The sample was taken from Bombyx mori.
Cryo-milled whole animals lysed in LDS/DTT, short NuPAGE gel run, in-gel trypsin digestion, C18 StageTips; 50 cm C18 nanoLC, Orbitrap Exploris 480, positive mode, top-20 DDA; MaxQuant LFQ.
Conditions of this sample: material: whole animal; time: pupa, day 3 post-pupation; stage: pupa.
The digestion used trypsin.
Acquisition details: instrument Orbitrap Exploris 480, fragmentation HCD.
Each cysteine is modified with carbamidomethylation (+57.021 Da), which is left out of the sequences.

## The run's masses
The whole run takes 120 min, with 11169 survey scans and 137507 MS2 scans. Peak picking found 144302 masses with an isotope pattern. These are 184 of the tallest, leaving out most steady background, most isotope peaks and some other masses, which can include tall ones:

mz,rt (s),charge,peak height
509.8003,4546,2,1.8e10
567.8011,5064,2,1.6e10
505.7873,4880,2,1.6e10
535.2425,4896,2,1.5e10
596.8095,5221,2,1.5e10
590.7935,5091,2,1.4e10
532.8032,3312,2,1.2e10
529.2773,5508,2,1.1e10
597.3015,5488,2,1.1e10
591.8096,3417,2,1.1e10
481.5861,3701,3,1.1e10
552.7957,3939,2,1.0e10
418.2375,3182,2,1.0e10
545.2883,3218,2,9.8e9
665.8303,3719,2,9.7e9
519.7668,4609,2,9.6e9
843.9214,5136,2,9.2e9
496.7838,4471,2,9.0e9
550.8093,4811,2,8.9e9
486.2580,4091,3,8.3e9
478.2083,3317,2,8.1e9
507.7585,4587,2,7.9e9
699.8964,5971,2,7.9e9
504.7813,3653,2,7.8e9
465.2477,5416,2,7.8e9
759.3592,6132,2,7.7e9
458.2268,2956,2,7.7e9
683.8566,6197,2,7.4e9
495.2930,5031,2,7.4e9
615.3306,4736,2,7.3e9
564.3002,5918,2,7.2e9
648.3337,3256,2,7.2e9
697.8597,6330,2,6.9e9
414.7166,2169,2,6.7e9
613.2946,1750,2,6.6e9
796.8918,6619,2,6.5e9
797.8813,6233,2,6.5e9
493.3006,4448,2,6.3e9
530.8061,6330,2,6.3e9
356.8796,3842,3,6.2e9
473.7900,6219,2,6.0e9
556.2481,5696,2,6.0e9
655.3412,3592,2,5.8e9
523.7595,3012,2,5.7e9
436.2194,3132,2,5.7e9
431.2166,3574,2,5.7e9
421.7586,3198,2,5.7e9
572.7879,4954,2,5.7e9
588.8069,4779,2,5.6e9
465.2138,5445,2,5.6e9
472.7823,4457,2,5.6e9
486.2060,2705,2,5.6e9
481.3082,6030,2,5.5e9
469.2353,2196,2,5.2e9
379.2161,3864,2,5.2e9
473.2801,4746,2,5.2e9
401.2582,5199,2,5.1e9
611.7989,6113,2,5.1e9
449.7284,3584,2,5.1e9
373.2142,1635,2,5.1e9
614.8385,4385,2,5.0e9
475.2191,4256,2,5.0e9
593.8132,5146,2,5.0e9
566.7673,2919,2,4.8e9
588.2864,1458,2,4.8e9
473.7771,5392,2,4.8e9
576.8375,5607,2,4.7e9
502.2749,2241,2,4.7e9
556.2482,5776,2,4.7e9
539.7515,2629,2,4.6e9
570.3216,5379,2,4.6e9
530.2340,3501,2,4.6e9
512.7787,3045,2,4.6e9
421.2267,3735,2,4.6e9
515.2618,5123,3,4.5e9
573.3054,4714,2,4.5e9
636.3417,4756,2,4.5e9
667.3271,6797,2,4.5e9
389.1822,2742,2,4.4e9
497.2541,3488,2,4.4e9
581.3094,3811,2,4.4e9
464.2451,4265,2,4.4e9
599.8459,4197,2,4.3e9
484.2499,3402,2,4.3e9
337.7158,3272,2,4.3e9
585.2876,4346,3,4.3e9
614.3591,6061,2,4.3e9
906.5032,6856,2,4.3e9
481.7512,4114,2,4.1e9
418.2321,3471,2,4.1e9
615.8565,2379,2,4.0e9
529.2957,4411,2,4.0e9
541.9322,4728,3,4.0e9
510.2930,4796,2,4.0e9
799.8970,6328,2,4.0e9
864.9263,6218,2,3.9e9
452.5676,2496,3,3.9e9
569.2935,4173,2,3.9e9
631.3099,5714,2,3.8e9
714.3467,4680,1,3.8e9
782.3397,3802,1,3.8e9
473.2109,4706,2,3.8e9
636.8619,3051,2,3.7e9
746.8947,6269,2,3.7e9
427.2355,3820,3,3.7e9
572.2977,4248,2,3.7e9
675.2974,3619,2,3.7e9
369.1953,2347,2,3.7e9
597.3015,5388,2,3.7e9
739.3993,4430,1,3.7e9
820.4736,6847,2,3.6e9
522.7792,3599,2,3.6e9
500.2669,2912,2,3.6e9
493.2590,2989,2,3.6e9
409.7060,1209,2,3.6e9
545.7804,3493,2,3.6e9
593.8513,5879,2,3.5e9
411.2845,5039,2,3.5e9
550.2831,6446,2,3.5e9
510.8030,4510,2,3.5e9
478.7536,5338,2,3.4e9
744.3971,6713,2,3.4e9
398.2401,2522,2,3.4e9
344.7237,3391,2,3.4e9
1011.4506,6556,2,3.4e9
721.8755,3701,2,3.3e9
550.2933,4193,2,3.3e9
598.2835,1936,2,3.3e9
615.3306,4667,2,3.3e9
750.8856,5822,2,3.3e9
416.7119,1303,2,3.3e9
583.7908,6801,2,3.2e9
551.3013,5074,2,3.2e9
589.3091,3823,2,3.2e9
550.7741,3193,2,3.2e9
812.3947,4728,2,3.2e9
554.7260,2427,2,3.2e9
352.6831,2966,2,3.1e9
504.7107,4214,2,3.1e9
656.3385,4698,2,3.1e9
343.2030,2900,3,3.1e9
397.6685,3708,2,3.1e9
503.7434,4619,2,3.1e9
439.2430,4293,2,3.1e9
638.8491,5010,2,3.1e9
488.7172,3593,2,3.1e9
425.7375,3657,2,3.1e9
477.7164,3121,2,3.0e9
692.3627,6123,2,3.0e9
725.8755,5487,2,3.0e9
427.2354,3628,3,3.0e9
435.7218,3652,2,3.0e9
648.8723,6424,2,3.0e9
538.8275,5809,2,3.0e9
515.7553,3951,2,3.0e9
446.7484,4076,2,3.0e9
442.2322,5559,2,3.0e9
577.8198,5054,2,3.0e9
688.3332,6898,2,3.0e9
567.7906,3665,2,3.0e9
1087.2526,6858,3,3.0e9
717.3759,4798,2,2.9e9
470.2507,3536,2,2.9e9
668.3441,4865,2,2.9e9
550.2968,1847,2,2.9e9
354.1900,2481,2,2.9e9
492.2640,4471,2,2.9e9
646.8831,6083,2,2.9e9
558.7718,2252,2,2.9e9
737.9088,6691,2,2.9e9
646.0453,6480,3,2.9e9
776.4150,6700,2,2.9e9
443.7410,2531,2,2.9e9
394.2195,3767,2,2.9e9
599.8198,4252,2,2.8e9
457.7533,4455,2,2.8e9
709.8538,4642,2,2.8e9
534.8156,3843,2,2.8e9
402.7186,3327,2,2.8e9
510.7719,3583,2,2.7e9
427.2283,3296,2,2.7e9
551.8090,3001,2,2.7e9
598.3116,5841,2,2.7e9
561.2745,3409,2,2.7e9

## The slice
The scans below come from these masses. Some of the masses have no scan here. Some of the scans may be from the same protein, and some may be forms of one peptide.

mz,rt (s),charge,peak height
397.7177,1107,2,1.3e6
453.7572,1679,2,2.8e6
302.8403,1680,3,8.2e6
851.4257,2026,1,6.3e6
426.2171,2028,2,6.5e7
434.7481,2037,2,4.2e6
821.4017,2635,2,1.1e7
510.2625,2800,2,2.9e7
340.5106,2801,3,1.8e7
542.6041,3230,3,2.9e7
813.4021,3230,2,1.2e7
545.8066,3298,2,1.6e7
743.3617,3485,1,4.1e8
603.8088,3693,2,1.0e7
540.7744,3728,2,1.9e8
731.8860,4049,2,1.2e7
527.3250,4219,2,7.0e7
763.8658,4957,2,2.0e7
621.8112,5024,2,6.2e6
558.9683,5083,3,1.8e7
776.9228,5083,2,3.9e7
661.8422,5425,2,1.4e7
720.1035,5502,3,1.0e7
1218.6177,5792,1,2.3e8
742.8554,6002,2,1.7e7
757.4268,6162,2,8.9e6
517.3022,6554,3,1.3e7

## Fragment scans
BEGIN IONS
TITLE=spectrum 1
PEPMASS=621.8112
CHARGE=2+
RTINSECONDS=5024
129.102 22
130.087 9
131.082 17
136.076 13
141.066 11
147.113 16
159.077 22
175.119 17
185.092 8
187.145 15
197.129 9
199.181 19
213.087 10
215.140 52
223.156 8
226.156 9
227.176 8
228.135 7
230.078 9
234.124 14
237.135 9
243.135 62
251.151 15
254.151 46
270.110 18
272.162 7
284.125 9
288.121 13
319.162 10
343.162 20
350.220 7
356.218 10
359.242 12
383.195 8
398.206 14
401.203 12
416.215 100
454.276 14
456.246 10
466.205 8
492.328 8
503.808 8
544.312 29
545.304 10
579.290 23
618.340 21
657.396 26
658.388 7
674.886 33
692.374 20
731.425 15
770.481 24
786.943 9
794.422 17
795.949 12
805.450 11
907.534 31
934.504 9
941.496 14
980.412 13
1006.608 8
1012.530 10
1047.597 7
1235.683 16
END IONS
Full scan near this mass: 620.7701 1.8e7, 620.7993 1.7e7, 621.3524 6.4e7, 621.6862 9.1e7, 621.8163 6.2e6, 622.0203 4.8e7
Possible peptides: no peptide assigned
Part of the spectrum fits: GTIEIINDVHILKPGDK (3+, m/z 621.35): 147.11 = y1 | 159.08 = b2 | 272.16 = b3 | 319.16 = y3 | 401.20 = b4 | 416.22 = y4 | 544.31 = y5 | 657.40 = y6 | 770.48 = y7 | 907.53 = y8 | 1006.61 = y9

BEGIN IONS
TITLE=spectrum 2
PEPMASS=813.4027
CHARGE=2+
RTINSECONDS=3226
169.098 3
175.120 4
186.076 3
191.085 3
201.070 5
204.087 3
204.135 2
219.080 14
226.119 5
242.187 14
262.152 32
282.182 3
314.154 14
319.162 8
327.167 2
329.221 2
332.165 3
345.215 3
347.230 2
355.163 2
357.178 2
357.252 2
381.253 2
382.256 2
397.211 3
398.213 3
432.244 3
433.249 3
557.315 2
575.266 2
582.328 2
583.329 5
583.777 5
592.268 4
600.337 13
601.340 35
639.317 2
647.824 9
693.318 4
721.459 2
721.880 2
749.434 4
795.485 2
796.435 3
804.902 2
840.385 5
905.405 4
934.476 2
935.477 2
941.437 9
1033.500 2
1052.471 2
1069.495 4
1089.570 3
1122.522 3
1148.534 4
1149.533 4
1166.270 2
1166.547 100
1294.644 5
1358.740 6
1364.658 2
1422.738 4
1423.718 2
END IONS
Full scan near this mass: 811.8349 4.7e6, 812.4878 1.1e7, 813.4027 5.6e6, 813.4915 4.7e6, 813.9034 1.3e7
Possible peptides:
1. MSIKPQTFTGGTDSR 0.99
Explained peaks: 175.12 = y1 | 191.09 = a2 | 201.07 = b2-H2O | 219.08 = b2 | 226.12 = internal PQ | 242.19 = internal IK | 262.15 = y2 | 314.15 = b3-H2O | 327.17 = internal PQT | 329.22 = internal SIK | 332.17 = b3 | 557.32 = b5 | 575.27 = y11-NH3^2 | 583.78 = y11^2 | 592.27 = y6 | 639.32 = y12-NH3^2 | 647.82 = y12^2 | 693.32 = y7 | 840.39 = y8 | 941.44 = y9 | 1052.47 = y10-NH3 | 1069.50 = y10 | 1148.53 = y11-H2O | 1149.53 = y11-H2O 13C | 1166.55 = y11 | 1294.64 = y12 | 1364.66 = b13

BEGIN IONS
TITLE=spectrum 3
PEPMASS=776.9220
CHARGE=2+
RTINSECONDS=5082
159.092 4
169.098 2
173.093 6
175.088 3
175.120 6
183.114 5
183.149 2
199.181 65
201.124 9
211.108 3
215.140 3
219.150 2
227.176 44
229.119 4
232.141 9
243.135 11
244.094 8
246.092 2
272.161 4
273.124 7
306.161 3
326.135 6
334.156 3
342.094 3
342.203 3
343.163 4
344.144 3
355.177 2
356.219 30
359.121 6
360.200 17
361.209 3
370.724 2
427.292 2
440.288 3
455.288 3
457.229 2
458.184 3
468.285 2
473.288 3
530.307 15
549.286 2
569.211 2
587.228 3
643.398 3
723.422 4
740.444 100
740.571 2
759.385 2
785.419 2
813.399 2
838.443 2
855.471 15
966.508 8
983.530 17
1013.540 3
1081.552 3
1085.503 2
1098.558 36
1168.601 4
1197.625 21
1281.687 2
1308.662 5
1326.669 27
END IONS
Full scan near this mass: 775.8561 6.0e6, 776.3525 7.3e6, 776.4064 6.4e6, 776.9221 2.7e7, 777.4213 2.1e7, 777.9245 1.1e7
Possible peptides:
1. IIEVDQDPLGIQGR 0.99
Explained peaks: 175.12 = y1 | 199.18 = a2 | 201.12 = internal EV-CO | 211.11 = internal EV-H2O | 215.14 = internal IE-CO | 227.18 = b2 | 229.12 = internal EV | 232.14 = y2 | 243.14 = internal IE | 244.09 = internal DQ | 326.14 = internal EVD-H2O | 342.20 = internal IEV | 343.16 = internal VDQ | 344.14 = internal EVD | 356.22 = b3 | 359.12 = internal DQD | 360.20 = y3 | 370.72 = y7^2 | 427.29 = a4 | 455.29 = b4 | 457.23 = internal IEVD | 473.29 = y4 | 530.31 = y5 | 723.42 = y7-NH3 | 740.44 = y7 | 813.40 = b7 | 838.44 = y8-NH3 | 855.47 = y8 | 966.51 = y9-NH3 | 983.53 = y9 | 1098.56 = y10 | 1197.63 = y11 | 1308.66 = y12-H2O | 1326.67 = y12

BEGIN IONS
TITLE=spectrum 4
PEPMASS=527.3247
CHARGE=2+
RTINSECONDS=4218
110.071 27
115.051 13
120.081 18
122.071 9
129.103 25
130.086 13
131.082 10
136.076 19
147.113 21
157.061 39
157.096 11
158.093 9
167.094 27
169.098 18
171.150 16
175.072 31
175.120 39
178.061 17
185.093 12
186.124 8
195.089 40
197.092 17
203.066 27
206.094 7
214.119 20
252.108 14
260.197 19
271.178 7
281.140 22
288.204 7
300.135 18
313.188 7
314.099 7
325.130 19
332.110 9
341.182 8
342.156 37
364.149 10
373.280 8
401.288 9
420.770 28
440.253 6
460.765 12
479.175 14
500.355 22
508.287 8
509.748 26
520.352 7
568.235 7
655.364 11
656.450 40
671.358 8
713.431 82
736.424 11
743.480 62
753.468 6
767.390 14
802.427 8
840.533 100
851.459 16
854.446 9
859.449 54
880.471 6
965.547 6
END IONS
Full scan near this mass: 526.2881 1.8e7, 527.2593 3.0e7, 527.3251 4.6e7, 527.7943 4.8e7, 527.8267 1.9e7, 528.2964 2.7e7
Possible peptides:
1. VNPSGVVILR 0.99
Explained peaks: 158.09 = y1-NH3 | 175.12 = y1 | 186.12 = a2 | 197.09 = b2-NH3 | 214.12 = b2 | 271.18 = y2-NH3 | 288.20 = y2 | 341.18 = internal PSGV | 401.29 = y3 | 420.77 = y8^2 | 440.25 = internal PSGVV | 500.36 = y4 | 656.45 = y6 | 743.48 = y7 | 840.53 = y8
Probably mixed in: SDDSEFLLK (2+, m/z 527.26): 147.11 = y1 | 203.07 = b2 | 260.20 = y2 | 373.28 = y3 | 520.35 = y4 | 736.42 = y6 | 851.46 = y7

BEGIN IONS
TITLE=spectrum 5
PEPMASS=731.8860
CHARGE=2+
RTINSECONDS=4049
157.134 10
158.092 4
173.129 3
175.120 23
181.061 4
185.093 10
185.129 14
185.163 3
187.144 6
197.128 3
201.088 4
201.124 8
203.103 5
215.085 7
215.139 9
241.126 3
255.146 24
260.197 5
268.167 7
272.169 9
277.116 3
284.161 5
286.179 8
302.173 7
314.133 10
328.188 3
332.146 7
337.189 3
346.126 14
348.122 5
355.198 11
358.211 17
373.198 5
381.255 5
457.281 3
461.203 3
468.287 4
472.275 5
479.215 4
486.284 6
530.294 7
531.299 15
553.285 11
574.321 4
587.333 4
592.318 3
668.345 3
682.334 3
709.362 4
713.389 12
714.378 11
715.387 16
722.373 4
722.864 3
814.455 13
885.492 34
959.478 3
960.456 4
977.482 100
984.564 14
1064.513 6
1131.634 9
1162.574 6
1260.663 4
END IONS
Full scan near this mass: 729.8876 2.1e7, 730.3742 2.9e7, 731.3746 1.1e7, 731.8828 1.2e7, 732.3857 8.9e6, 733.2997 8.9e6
Possible peptides:
1. TTEFVAVQNAVQR 0.99
Explained peaks: 158.09 = y1-NH3 | 175.12 = y1 | 185.09 = b2-H2O | 203.10 = b2 | 314.13 = b3-H2O | 332.15 = b3 | 461.20 = b4-H2O | 479.22 = b4 | 587.33 = y5 | 715.39 = y6 | 814.46 = y7 | 885.49 = y8 | 984.56 = y9 | 1131.63 = y10 | 1260.66 = y11

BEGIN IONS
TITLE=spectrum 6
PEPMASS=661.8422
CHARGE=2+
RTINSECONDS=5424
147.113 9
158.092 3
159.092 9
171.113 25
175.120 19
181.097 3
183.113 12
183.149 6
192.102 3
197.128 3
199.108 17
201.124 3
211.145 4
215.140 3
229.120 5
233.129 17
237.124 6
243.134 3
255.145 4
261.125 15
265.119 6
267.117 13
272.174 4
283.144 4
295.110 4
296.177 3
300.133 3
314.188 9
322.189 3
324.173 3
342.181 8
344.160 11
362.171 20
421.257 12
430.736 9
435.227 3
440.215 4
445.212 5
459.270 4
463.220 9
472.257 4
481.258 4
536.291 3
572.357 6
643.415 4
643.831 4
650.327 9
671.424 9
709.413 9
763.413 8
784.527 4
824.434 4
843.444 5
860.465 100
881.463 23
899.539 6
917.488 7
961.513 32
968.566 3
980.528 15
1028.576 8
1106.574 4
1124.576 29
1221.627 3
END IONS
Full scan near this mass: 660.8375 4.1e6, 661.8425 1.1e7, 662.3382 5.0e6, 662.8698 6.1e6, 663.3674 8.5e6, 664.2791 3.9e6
Possible peptides:
1. TPYTPLNDVFR 0.99
Explained peaks: 158.09 = y1-NH3 | 171.11 = a2 | 175.12 = y1 | 181.10 = b2-H2O | 183.15 = internal PL-CO | 199.11 = b2 | 211.15 = internal PL | 233.13 = internal PY-CO | 237.12 = internal YT-CO | 261.13 = internal PY | 265.12 = internal YT | 322.19 = y2 | 344.16 = b3-H2O | 362.17 = b3 | 421.26 = y3 | 430.74 = y7^2 | 435.23 = a4 | 440.22 = internal PLND | 445.21 = b4-H2O | 463.22 = b4 | 472.26 = y8-H2O^2 | 481.26 = y8^2 | 650.33 = y5 | 763.41 = y6 | 843.44 = y7-NH3 | 860.47 = y7 | 961.51 = y8 | 1106.57 = y9-H2O | 1124.58 = y9 | 1221.63 = y10

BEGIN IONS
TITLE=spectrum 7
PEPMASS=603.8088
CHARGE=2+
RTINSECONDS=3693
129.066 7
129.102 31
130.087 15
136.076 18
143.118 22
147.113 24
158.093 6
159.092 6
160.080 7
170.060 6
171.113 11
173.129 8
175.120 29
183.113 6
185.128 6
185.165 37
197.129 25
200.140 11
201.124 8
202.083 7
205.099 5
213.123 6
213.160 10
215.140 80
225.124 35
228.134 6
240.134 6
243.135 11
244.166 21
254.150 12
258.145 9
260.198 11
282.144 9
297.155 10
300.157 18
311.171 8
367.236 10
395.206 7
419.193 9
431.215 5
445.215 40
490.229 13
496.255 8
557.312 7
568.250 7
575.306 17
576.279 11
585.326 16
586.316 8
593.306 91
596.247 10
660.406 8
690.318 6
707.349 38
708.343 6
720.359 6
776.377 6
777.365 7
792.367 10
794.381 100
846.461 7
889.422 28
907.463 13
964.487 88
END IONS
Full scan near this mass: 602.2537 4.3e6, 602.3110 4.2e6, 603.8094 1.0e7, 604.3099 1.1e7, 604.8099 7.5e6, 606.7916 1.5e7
Possible peptides:
1. ELGLSNPTGYR 0.99
Explained peaks: 136.08 = immonium Y | 143.12 = internal LG-CO | 158.09 = y1-NH3 | 171.11 = internal LG | 173.13 = internal LS-CO | 175.12 = y1 | 183.11 = internal LS-H2O | 201.12 = internal LS | 202.08 = internal SN | 215.14 = a2 | 225.12 = b2-H2O | 240.13 = internal GLS-H2O | 243.14 = b2 | 258.15 = internal GLS | 282.14 = b3-H2O | 297.16 = y5^2 | 300.16 = b3 | 395.21 = y3 | 419.19 = internal PTGY | 496.26 = y4 | 576.28 = y5-NH3 | 593.31 = y5 | 690.32 = y6-NH3 | 707.35 = y6 | 776.38 = y7-H2O | 794.38 = y7 | 907.46 = y8 | 964.49 = y9

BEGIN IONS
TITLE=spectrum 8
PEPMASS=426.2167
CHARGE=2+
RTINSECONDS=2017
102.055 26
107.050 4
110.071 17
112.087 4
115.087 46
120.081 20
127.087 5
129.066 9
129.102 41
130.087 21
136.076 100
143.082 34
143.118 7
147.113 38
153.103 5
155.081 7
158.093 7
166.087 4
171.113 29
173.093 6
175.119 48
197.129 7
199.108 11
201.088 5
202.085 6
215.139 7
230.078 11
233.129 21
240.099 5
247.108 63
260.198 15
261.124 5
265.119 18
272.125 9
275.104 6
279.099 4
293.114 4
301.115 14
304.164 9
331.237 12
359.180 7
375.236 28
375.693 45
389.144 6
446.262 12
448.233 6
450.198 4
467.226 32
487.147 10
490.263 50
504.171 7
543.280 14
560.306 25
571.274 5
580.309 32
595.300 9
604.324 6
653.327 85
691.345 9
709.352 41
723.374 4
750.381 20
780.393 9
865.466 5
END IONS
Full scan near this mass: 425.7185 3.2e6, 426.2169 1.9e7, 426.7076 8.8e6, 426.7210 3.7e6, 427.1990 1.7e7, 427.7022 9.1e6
Possible peptides:
1. AAEIYER 0.90
Explained peaks: 102.06 = immonium E | 112.09 = immonium R-NH3 | 115.09 = a2 | 136.08 = immonium Y | 143.08 = b2 | 158.09 = y1-NH3 | 175.12 = y1 | 272.13 = b3 | 304.16 = y2 | 450.20 = y3-NH3 | 467.23 = y3 | 580.31 = y4 | 691.35 = y5-H2O | 709.35 = y5 | 780.39 = y6

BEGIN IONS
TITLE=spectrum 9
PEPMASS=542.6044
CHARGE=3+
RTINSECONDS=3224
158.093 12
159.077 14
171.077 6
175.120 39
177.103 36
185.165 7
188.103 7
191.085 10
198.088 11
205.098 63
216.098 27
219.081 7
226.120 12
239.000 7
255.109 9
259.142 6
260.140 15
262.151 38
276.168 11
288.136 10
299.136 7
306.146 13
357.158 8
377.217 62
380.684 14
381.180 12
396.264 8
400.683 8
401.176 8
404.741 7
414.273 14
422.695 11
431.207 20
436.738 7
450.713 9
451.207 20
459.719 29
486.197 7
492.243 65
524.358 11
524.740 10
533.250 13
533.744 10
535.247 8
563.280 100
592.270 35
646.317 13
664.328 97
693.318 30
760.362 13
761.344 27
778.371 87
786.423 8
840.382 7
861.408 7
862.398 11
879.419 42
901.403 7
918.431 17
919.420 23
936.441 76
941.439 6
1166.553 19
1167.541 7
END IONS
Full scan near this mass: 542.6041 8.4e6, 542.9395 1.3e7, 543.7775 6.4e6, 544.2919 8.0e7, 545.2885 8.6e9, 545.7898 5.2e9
The same neutral mass as scan 2, in a different charge state and at about the same time. The peaks in common include that scan's b2, y1, y2, y6, y7, y8, y9 and y11.
Possible peptides:
1. MSIKPQTFTGGTDSR 0.99
Explained peaks: 158.09 = y1-NH3 | 175.12 = y1 | 191.09 = a2 | 219.08 = b2 | 262.15 = y2 | 535.25 = y5 | 592.27 = y6 | 693.32 = y7 | 786.42 = b7 | 840.38 = y8 | 941.44 = y9 | 1166.55 = y11

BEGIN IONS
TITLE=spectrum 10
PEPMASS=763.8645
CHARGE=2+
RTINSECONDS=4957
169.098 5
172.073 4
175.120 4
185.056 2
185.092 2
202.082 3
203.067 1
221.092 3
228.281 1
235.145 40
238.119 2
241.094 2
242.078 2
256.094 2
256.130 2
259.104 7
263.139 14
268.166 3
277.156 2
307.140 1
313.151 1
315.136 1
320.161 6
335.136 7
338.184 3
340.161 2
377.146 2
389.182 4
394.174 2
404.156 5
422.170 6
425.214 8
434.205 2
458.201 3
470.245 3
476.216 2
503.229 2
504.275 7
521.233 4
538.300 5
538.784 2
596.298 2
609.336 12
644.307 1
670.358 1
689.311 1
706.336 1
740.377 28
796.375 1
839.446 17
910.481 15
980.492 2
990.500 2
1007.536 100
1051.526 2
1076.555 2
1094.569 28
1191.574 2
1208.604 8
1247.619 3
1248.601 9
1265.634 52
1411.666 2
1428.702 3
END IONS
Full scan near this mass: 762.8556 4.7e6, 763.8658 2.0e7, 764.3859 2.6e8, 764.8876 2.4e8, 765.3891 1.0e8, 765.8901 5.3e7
Possible peptides:
1. DSATTAAIYDELEK 0.90
Explained peaks: 185.06 = b2-H2O | 203.07 = b2 | 256.09 = b3-H2O | 796.38 = y6 | 980.49 = y8 | 1051.53 = y9
Probably mixed in: VYGNSPAVMALSYR (2+, m/z 764.39): 175.12 = y1 | 263.14 = b2 | 320.16 = b3 | 338.18 = y2 | 425.21 = y3 | 434.21 = b4 | 521.23 = b5 | 538.30 = y4 | 609.34 = y5 | 740.38 = y6 | 839.45 = y7 | 910.48 = y8 | 1007.54 = y9 | 1094.57 = y10 | 1208.60 = y11 | 1265.63 = y12 | 1428.70 = y13

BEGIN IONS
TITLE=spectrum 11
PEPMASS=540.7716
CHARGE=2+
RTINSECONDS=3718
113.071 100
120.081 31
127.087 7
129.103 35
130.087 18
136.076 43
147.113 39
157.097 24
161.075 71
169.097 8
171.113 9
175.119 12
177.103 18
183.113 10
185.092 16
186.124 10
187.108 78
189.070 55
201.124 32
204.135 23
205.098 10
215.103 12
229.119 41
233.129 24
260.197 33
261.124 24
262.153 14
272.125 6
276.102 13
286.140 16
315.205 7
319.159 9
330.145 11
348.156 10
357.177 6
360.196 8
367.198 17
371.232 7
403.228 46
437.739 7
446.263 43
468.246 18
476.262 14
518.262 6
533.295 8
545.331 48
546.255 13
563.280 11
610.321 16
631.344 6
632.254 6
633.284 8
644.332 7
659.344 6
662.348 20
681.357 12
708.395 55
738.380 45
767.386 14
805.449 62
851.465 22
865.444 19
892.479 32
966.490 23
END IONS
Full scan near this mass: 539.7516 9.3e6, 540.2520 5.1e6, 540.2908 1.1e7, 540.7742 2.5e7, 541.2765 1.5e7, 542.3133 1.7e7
Possible peptides:
1. GMSPYVGELK 0.99
Explained peaks: 129.10 = y1-H2O | 130.09 = y1-NH3 | 136.08 = immonium Y | 147.11 = y1 | 161.08 = a2 | 189.07 = b2 | 260.20 = y2 | 276.10 = b3 | 286.14 = internal VGE | 330.15 = internal SPY-H2O | 348.16 = internal SPY | 360.20 = internal PYV | 371.23 = y3-H2O | 403.23 = y7^2 | 437.74 = y8-H2O^2 | 446.26 = y4 | 545.33 = y5 | 546.26 = internal PYVGE | 659.34 = internal PYVGEL | 708.40 = y6 | 805.45 = y7 | 892.48 = y8

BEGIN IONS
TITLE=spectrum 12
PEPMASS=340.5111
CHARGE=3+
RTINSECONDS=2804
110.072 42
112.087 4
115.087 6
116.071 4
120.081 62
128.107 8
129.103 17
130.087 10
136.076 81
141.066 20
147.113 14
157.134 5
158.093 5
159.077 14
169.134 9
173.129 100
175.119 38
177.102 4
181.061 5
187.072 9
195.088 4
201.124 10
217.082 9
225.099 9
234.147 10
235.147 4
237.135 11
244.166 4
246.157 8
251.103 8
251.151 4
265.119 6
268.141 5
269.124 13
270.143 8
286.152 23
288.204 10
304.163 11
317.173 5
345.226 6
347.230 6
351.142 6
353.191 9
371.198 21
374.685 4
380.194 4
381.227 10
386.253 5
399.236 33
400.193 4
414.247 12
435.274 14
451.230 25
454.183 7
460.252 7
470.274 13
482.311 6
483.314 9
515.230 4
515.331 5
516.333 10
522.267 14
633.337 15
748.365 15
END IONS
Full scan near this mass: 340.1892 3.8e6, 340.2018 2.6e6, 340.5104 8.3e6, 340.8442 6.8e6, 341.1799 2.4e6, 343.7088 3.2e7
Possible peptides:
1. SLADYVHSK 0.99
Explained peaks: 110.07 = immonium H | 129.10 = y1-H2O | 130.09 = y1-NH3 | 136.08 = immonium Y | 147.11 = y1 | 159.08 = internal AD-CO | 173.13 = a2 | 177.10 = y3-H2O^2 | 187.07 = internal AD | 201.12 = b2 | 225.10 = internal HS | 234.15 = y2 | 237.14 = internal VH | 244.17 = a3 | 317.17 = y5^2 | 353.19 = y3-H2O | 374.69 = y6^2 | 470.27 = y4 | 515.23 = internal DYVH | 633.34 = y5 | 748.37 = y6

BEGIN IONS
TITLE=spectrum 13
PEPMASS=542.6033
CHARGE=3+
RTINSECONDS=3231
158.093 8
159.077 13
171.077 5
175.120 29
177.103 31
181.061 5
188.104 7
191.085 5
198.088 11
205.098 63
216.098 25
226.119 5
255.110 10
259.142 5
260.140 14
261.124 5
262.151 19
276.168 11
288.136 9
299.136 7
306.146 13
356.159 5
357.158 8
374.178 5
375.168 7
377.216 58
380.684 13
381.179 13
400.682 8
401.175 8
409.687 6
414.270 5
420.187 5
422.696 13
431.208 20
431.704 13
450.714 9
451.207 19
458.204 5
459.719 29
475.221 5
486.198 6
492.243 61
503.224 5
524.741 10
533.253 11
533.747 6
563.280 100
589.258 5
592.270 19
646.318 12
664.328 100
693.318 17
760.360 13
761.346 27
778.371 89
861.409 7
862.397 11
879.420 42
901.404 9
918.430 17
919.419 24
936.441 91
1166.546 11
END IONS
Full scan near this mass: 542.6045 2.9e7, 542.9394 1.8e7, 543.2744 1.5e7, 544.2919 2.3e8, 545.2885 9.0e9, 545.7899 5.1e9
Same neutral mass as scan 2, in a different charge state and at about the same time. Shared peaks include that scan's y1, y2, y6, y7 and y11.
Possible peptides:
1. MSIKPQTFTGGTDSR 0.90
Explained peaks: 158.09 = y1-NH3 | 175.12 = y1 | 191.09 = a2 | 262.15 = y2 | 592.27 = y6 | 693.32 = y7 | 1166.55 = y11

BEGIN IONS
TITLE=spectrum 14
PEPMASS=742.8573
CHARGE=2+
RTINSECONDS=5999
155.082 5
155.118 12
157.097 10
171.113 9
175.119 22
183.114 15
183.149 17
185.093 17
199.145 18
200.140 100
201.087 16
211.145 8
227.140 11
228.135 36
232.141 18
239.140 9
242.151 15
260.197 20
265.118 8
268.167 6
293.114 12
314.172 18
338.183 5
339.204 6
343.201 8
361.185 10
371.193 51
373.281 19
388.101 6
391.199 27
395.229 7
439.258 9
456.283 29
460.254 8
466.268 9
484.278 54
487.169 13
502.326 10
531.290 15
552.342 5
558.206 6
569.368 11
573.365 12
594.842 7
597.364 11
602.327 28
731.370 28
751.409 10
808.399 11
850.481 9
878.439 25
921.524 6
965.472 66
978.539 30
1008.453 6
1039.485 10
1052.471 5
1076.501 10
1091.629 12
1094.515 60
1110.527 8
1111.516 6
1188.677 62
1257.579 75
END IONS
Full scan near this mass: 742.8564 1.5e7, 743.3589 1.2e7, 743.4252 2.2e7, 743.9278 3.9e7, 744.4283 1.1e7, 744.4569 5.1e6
Possible peptides:
1. NLYESFEAAVEGR 0.99
Explained peaks: 171.11 = internal AV | 175.12 = y1 | 200.14 = a2 | 201.09 = internal EA | 228.14 = b2 | 232.14 = y2 | 242.15 = internal AAV | 265.12 = internal YE-CO | 293.11 = internal YE | 361.19 = y3 | 371.19 = internal EAAV | 391.20 = b3 | 460.25 = y4 | 531.29 = y5 | 602.33 = y6 | 731.37 = y7 | 878.44 = y8 | 965.47 = y9 | 1076.50 = y10-H2O | 1094.52 = y10 | 1257.58 = y11
Probably mixed in: SPIPLGAVATQLYR (2+, m/z 743.42): 185.09 = b2 | 338.18 = y2 | 395.23 = b4 | 751.41 = y6 | 850.48 = y7 | 921.52 = y8 | 978.54 = y9 | 1091.63 = y10 | 1188.68 = y11

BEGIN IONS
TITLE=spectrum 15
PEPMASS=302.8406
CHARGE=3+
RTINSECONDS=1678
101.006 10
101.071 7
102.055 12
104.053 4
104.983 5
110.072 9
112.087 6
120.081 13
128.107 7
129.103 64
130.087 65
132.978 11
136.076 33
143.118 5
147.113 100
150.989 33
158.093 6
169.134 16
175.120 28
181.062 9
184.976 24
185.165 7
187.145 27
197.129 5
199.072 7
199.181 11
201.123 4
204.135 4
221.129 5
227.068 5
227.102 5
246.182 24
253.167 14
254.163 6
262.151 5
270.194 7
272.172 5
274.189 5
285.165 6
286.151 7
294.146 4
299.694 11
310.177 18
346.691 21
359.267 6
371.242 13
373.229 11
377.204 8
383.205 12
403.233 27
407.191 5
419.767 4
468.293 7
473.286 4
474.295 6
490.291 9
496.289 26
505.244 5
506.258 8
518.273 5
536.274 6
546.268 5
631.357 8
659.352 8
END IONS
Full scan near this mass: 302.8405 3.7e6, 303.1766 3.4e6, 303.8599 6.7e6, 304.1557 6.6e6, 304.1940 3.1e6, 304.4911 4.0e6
Possible peptides:
1. TIRPEYK 0.99
Explained peaks: 102.06 = immonium E | 112.09 = immonium R-NH3 | 129.10 = y1-H2O | 130.09 = y1-NH3 | 136.08 = immonium Y | 147.11 = y1 | 187.15 = a2 | 197.13 = b2-H2O | 310.18 = y2 | 346.69 = y5^2 | 371.24 = b3 | 383.21 = internal RPE | 403.23 = y6^2 | 468.29 = b4 | 496.29 = internal IRPE | 536.27 = y4 | 546.27 = internal RPEY

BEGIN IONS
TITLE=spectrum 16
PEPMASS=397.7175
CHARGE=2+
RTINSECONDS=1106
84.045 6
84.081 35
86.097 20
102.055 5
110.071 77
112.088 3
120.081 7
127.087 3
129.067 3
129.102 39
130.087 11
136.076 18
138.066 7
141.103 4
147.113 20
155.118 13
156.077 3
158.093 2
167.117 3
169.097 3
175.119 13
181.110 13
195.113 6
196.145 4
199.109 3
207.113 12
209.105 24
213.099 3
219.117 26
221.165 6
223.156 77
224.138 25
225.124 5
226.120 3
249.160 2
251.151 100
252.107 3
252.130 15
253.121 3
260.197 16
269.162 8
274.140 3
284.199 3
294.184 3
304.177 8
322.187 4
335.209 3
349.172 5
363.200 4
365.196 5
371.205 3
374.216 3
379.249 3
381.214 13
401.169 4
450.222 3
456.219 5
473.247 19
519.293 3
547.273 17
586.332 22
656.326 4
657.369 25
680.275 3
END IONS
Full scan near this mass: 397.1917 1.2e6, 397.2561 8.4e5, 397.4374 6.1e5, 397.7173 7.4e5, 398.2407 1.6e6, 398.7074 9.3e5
Possible peptides:
1. HALPNSR 0.95
Explained peaks: 86.10 = immonium L/I | 110.07 = immonium H | 112.09 = immonium R-NH3 | 158.09 = y1-NH3 | 175.12 = y1 | 181.11 = a2 | 209.11 = b2 | 304.18 = b3-H2O | 322.19 = b3 | 456.22 = y4-NH3 | 473.25 = y4 | 586.33 = y5 | 657.37 = y6

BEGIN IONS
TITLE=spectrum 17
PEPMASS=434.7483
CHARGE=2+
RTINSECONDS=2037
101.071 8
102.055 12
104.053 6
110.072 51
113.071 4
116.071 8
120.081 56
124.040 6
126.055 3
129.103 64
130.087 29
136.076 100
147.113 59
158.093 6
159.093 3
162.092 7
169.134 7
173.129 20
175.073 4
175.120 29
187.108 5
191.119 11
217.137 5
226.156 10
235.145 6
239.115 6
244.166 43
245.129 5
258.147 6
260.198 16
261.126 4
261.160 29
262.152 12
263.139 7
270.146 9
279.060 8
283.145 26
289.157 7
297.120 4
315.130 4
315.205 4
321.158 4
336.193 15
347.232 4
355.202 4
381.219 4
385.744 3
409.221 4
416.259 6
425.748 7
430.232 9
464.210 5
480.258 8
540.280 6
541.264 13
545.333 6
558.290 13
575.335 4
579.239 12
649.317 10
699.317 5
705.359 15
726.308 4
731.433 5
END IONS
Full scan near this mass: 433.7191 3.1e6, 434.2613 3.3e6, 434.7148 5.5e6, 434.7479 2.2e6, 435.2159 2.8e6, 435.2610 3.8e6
Possible peptides:
1. HTGLALEK 0.98
Explained peaks: 102.06 = immonium E | 110.07 = immonium H | 129.10 = y1-H2O | 130.09 = y1-NH3 | 147.11 = y1 | 239.12 = b2 | 258.15 = y2-H2O | 409.22 = b4 | 425.75 = parent-H2O^2 | 480.26 = b5 | 575.34 = b6-H2O | 731.43 = y7

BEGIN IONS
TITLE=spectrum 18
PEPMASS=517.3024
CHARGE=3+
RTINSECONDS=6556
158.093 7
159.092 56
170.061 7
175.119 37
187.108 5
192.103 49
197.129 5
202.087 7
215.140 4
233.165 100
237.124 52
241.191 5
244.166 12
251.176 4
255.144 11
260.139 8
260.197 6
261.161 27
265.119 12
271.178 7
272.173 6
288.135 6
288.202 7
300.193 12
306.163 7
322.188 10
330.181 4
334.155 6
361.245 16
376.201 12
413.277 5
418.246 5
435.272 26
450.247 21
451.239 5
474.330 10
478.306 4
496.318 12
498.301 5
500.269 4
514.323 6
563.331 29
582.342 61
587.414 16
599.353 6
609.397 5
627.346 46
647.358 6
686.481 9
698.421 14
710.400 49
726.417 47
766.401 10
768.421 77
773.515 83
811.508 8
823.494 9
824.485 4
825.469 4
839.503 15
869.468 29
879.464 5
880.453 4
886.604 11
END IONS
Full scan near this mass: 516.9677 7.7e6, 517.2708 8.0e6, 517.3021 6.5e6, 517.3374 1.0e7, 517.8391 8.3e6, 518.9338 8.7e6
Possible peptides:
1. IRDLEVIFLQFR as its M+1 isotope 0.99
Explained peaks: 158.09 = y1-NH3 | 175.12 = y1 | 322.19 = y2 | 450.25 = y3 | 498.30 = b4 | 563.33 = y4 | 599.35 = a5 | 627.35 = b5 | 698.42 = a6 | 710.40 = y5 | 726.42 = b6 | 811.51 = a7 | 839.50 = b7

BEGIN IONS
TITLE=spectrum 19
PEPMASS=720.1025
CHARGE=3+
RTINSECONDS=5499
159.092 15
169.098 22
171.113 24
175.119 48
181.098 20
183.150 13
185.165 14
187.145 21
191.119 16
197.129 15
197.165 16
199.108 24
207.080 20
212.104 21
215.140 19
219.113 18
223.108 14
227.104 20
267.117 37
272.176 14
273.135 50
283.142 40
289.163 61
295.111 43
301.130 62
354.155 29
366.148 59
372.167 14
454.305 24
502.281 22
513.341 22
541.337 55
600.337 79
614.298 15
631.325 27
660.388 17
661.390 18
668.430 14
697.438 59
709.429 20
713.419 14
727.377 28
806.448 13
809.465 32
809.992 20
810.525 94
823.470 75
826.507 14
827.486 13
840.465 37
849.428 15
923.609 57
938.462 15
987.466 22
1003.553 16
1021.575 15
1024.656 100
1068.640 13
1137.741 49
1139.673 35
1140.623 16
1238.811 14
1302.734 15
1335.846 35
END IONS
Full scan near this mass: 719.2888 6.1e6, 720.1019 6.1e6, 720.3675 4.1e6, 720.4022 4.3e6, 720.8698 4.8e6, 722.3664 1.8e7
Possible peptides:
1. KIEGLPANPTLTLISRPPIK 0.90
Explained peaks: 283.14 = internal PAN | 454.31 = y4 | 502.28 = b10-H2O^2 | 513.34 = a5 | 541.34 = b5 | 668.43 = y12^2 | 697.44 = y6 | 709.43 = b7 | 806.45 = b8-NH3 | 810.53 = y7 | 823.47 = b8 | 923.61 = y8 | 1021.58 = b10 | 1024.66 = y9 | 1137.74 = y10 | 1335.85 = y12
Probably mixed in: HYALELIPNLEK (2+, m/z 720.40): 301.13 = b2 | 372.17 = b3 | 600.34 = y5 | 614.30 = b5 | 713.42 = y6 | 727.38 = b6 | 826.51 = y7 | 840.47 = b7 | 1068.64 = y9 | 1139.67 = y10 | 1302.73 = y11

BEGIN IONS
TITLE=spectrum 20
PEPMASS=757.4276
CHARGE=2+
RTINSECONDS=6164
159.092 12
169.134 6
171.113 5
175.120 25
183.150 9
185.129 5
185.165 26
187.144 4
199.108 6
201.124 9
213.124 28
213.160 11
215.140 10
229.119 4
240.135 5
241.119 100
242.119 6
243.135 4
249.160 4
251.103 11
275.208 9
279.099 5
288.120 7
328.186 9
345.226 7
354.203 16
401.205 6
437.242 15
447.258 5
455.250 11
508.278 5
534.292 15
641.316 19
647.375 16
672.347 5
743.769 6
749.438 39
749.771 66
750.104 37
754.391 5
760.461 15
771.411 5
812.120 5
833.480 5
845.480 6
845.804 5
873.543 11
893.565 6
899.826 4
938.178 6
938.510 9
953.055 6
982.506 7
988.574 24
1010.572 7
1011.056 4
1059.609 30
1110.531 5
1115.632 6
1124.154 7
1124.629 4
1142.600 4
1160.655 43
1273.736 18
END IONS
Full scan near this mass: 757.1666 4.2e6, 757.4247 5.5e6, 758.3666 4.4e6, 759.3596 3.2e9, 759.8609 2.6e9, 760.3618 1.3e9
Possible peptides: unassigned

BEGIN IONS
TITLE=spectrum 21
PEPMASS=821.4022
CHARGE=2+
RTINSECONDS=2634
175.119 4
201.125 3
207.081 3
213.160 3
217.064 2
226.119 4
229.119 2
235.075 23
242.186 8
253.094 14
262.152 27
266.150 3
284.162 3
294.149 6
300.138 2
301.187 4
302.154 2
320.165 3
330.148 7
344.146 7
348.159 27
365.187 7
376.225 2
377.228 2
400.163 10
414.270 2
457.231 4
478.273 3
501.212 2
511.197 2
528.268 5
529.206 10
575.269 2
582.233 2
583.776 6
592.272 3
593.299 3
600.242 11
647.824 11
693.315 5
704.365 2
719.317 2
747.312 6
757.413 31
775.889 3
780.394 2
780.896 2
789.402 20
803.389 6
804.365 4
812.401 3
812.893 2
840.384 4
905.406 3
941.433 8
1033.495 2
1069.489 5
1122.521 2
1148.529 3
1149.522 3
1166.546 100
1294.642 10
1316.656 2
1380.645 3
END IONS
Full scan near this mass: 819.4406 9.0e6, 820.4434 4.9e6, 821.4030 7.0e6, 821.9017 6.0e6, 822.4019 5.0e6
Relative to scan 9, the neutral mass is about 16.00 Da heavier. Shared peaks include scan 9's y1, y2, y6, y7, y8, y9 and y11. Shifted by that mass: scan 9's b2 to 235.08.
Possible peptides:
1. M(+15.99)SIKPQTFTGGTDSR 0.99
Explained peaks: 175.12 = y1 | 201.13 = internal SI | 207.08 = a2 | 217.06 = b2-H2O | 226.12 = internal PQ | 235.08 = b2 | 242.19 = internal IK | 262.15 = y2 | 284.16 = b3-CH4SO | 320.17 = a3 | 330.15 = b3-H2O | 348.16 = b3 | 575.27 = y11-NH3^2 | 583.78 = y11^2 | 592.27 = y6 | 647.82 = y12^2 | 693.32 = y7 | 704.37 = y13^2 | 789.40 = parent-CH4SO^2 | 812.40 = parent-H2O^2 | 812.89 = parent-NH3^2 | 840.38 = y8 | 941.43 = y9 | 1033.50 = b9-NH3 | 1069.49 = y10 | 1148.53 = y11-H2O | 1149.52 = y11-NH3 | 1166.55 = y11 | 1294.64 = y12 | 1316.66 = b13-CH4SO | 1380.65 = b13

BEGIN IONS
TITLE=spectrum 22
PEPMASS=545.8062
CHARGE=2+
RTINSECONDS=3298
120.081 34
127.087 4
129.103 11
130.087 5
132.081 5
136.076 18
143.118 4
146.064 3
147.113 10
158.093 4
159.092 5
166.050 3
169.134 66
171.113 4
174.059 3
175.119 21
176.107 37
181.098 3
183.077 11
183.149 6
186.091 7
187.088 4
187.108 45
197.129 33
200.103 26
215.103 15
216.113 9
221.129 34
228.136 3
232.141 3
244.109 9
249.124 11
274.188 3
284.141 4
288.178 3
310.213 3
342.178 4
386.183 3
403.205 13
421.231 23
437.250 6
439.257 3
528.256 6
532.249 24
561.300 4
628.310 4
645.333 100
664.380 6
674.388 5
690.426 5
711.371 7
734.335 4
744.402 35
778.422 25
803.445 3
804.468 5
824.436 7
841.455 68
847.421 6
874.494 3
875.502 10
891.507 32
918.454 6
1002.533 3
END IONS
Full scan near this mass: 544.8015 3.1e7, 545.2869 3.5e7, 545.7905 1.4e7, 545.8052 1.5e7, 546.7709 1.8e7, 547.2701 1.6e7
Possible peptides:
1. AQINNLYVR 0.99
Explained peaks: 136.08 = immonium Y | 158.09 = y1-NH3 | 175.12 = y1 | 183.08 = b2-NH3 | 200.10 = b2 | 274.19 = y2 | 437.25 = y3 | 664.38 = y5 | 778.42 = y6 | 891.51 = y7 | 1002.53 = y8-NH3
Probably mixed in: FTPVLENNR (2+, m/z 545.29): 249.12 = b2 | 403.21 = y3 | 532.25 = y4 | 645.33 = y5 | 744.40 = y6 | 841.46 = y7

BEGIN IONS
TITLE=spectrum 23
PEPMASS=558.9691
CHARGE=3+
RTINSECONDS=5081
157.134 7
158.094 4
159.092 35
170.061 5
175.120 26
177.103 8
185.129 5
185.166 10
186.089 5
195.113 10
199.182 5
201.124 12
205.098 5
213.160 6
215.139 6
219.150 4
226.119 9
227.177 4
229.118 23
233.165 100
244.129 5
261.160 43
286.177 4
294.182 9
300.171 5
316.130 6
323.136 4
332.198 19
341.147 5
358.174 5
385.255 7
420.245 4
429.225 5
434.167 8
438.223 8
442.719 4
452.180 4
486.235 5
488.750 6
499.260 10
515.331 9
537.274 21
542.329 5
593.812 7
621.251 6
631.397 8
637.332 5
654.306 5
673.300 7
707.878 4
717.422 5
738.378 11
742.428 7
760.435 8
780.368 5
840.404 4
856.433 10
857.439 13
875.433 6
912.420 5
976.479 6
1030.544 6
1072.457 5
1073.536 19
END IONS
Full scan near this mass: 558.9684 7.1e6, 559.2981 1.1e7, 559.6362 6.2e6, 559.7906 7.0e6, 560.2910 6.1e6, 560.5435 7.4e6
Possible peptides:
1. FLVELPTHTSNAAFK 0.99
Explained peaks: 158.09 = internal NA-CO | 185.17 = internal LV-CO | 186.09 = internal NA | 201.12 = internal VE-CO | 213.16 = internal LV | 229.12 = internal VE | 233.17 = a2 | 261.16 = b2 | 294.18 = y2 | 429.23 = y8-H2O^2 | 438.22 = y8^2 | 488.75 = y9^2 | 537.27 = y10^2 | 593.81 = y11^2 | 637.33 = y6 | 707.88 = y13^2 | 738.38 = y7 | 857.44 = y8-H2O | 875.43 = y8 | 976.48 = y9 | 1073.54 = y10

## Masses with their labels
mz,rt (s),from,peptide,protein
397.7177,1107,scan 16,HALPNSR,ATP-dependent Clp protease proteolytic subunit (A0A8R2M806)
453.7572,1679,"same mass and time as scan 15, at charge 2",TIRPEYK,Alpha-galactosidase (A0A8R2CA46)
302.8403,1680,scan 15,TIRPEYK,Alpha-galactosidase (A0A8R2CA46)
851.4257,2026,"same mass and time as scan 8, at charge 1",AAEIYER,-
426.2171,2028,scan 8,AAEIYER,-
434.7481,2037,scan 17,HTGLALEK,ATP-dependent Clp protease proteolytic subunit (A0A8R2M806)
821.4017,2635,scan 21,M(+15.99)SIKPQTFTGGTDSR,N-acyl-aliphatic-L-amino acid amidohydrolase (A0A8R2AST7)
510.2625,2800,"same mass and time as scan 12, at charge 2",SLADYVHSK,Alpha-galactosidase (A0A8R2CA46)
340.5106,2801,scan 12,SLADYVHSK,Alpha-galactosidase (A0A8R2CA46)
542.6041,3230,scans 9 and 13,MSIKPQTFTGGTDSR,N-acyl-aliphatic-L-amino acid amidohydrolase (A0A8R2AST7)
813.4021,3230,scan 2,MSIKPQTFTGGTDSR,N-acyl-aliphatic-L-amino acid amidohydrolase (A0A8R2AST7)
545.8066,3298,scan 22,AQINNLYVR,ATP-dependent Clp protease proteolytic subunit (A0A8R2M806)
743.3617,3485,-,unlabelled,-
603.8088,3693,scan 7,ELGLSNPTGYR,Alpha-galactosidase (A0A8R2CA46)
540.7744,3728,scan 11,GMSPYVGELK,MICOS complex subunit MIC13 (A0A8R2QXZ4)
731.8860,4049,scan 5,TTEFVAVQNAVQR,Multiple inositol polyphosphate phosphatase 1 (A0A8R2QTQ1)
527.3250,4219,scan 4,VNPSGVVILR,Alpha-galactosidase (A0A8R2CA46)
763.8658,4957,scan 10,DSATTAAIYDELEK,MICOS complex subunit MIC13 (A0A8R2QXZ4)
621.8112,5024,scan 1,unlabelled,-
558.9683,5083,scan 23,FLVELPTHTSNAAFK,MICOS complex subunit MIC13 (A0A8R2QXZ4)
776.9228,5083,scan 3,IIEVDQDPLGIQGR,Alpha-galactosidase (A0A8R2CA46)
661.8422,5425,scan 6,TPYTPLNDVFR,Alpha-galactosidase (A0A8R2CA46)
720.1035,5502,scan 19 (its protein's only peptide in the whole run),KIEGLPANPTLTLISRPPIK,Uncharacterized protein (A0A8R2GDE7) (rests on one peptide)
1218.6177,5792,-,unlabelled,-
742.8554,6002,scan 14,NLYESFEAAVEGR,Multiple inositol polyphosphate phosphatase 1 (A0A8R2QTQ1)
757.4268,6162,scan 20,unlabelled,-
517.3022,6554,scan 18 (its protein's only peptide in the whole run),IRDLEVIFLQFR as its M+1 isotope,Uncharacterized protein (A0A8R2GDE7) (rests on one peptide)

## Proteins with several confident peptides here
- Scans 3, 4, 6, 7, 12 and 15: 6 peptides of Alpha-galactosidase (A0A8R2CA46). These scans cover residues 112-120, 295-301, 309-322, 370-380, 403-412 and 428-438 of its 442 residues.
- Scans 5 and 14: 2 peptides of Multiple inositol polyphosphate phosphatase 1 (A0A8R2QTQ1). These scans cover residues 219-231 and 306-318 of its 462 residues.
- Scans 10, 11 and 23: 3 peptides of MICOS complex subunit MIC13 (A0A8R2QXZ4). These scans cover residues 26-49 and 83-97 of its 117 residues.
- Scans 16, 17 and 22: 3 peptides of ATP-dependent Clp protease proteolytic subunit (A0A8R2M806). These scans cover residues 147-153 and 182-198 of its 246 residues.
- Scans 18 and 19: 2 peptides of Uncharacterized protein (101740628, A0A8R2GDE7). These scans cover residues 194-213 and 252-263 of its 268 residues.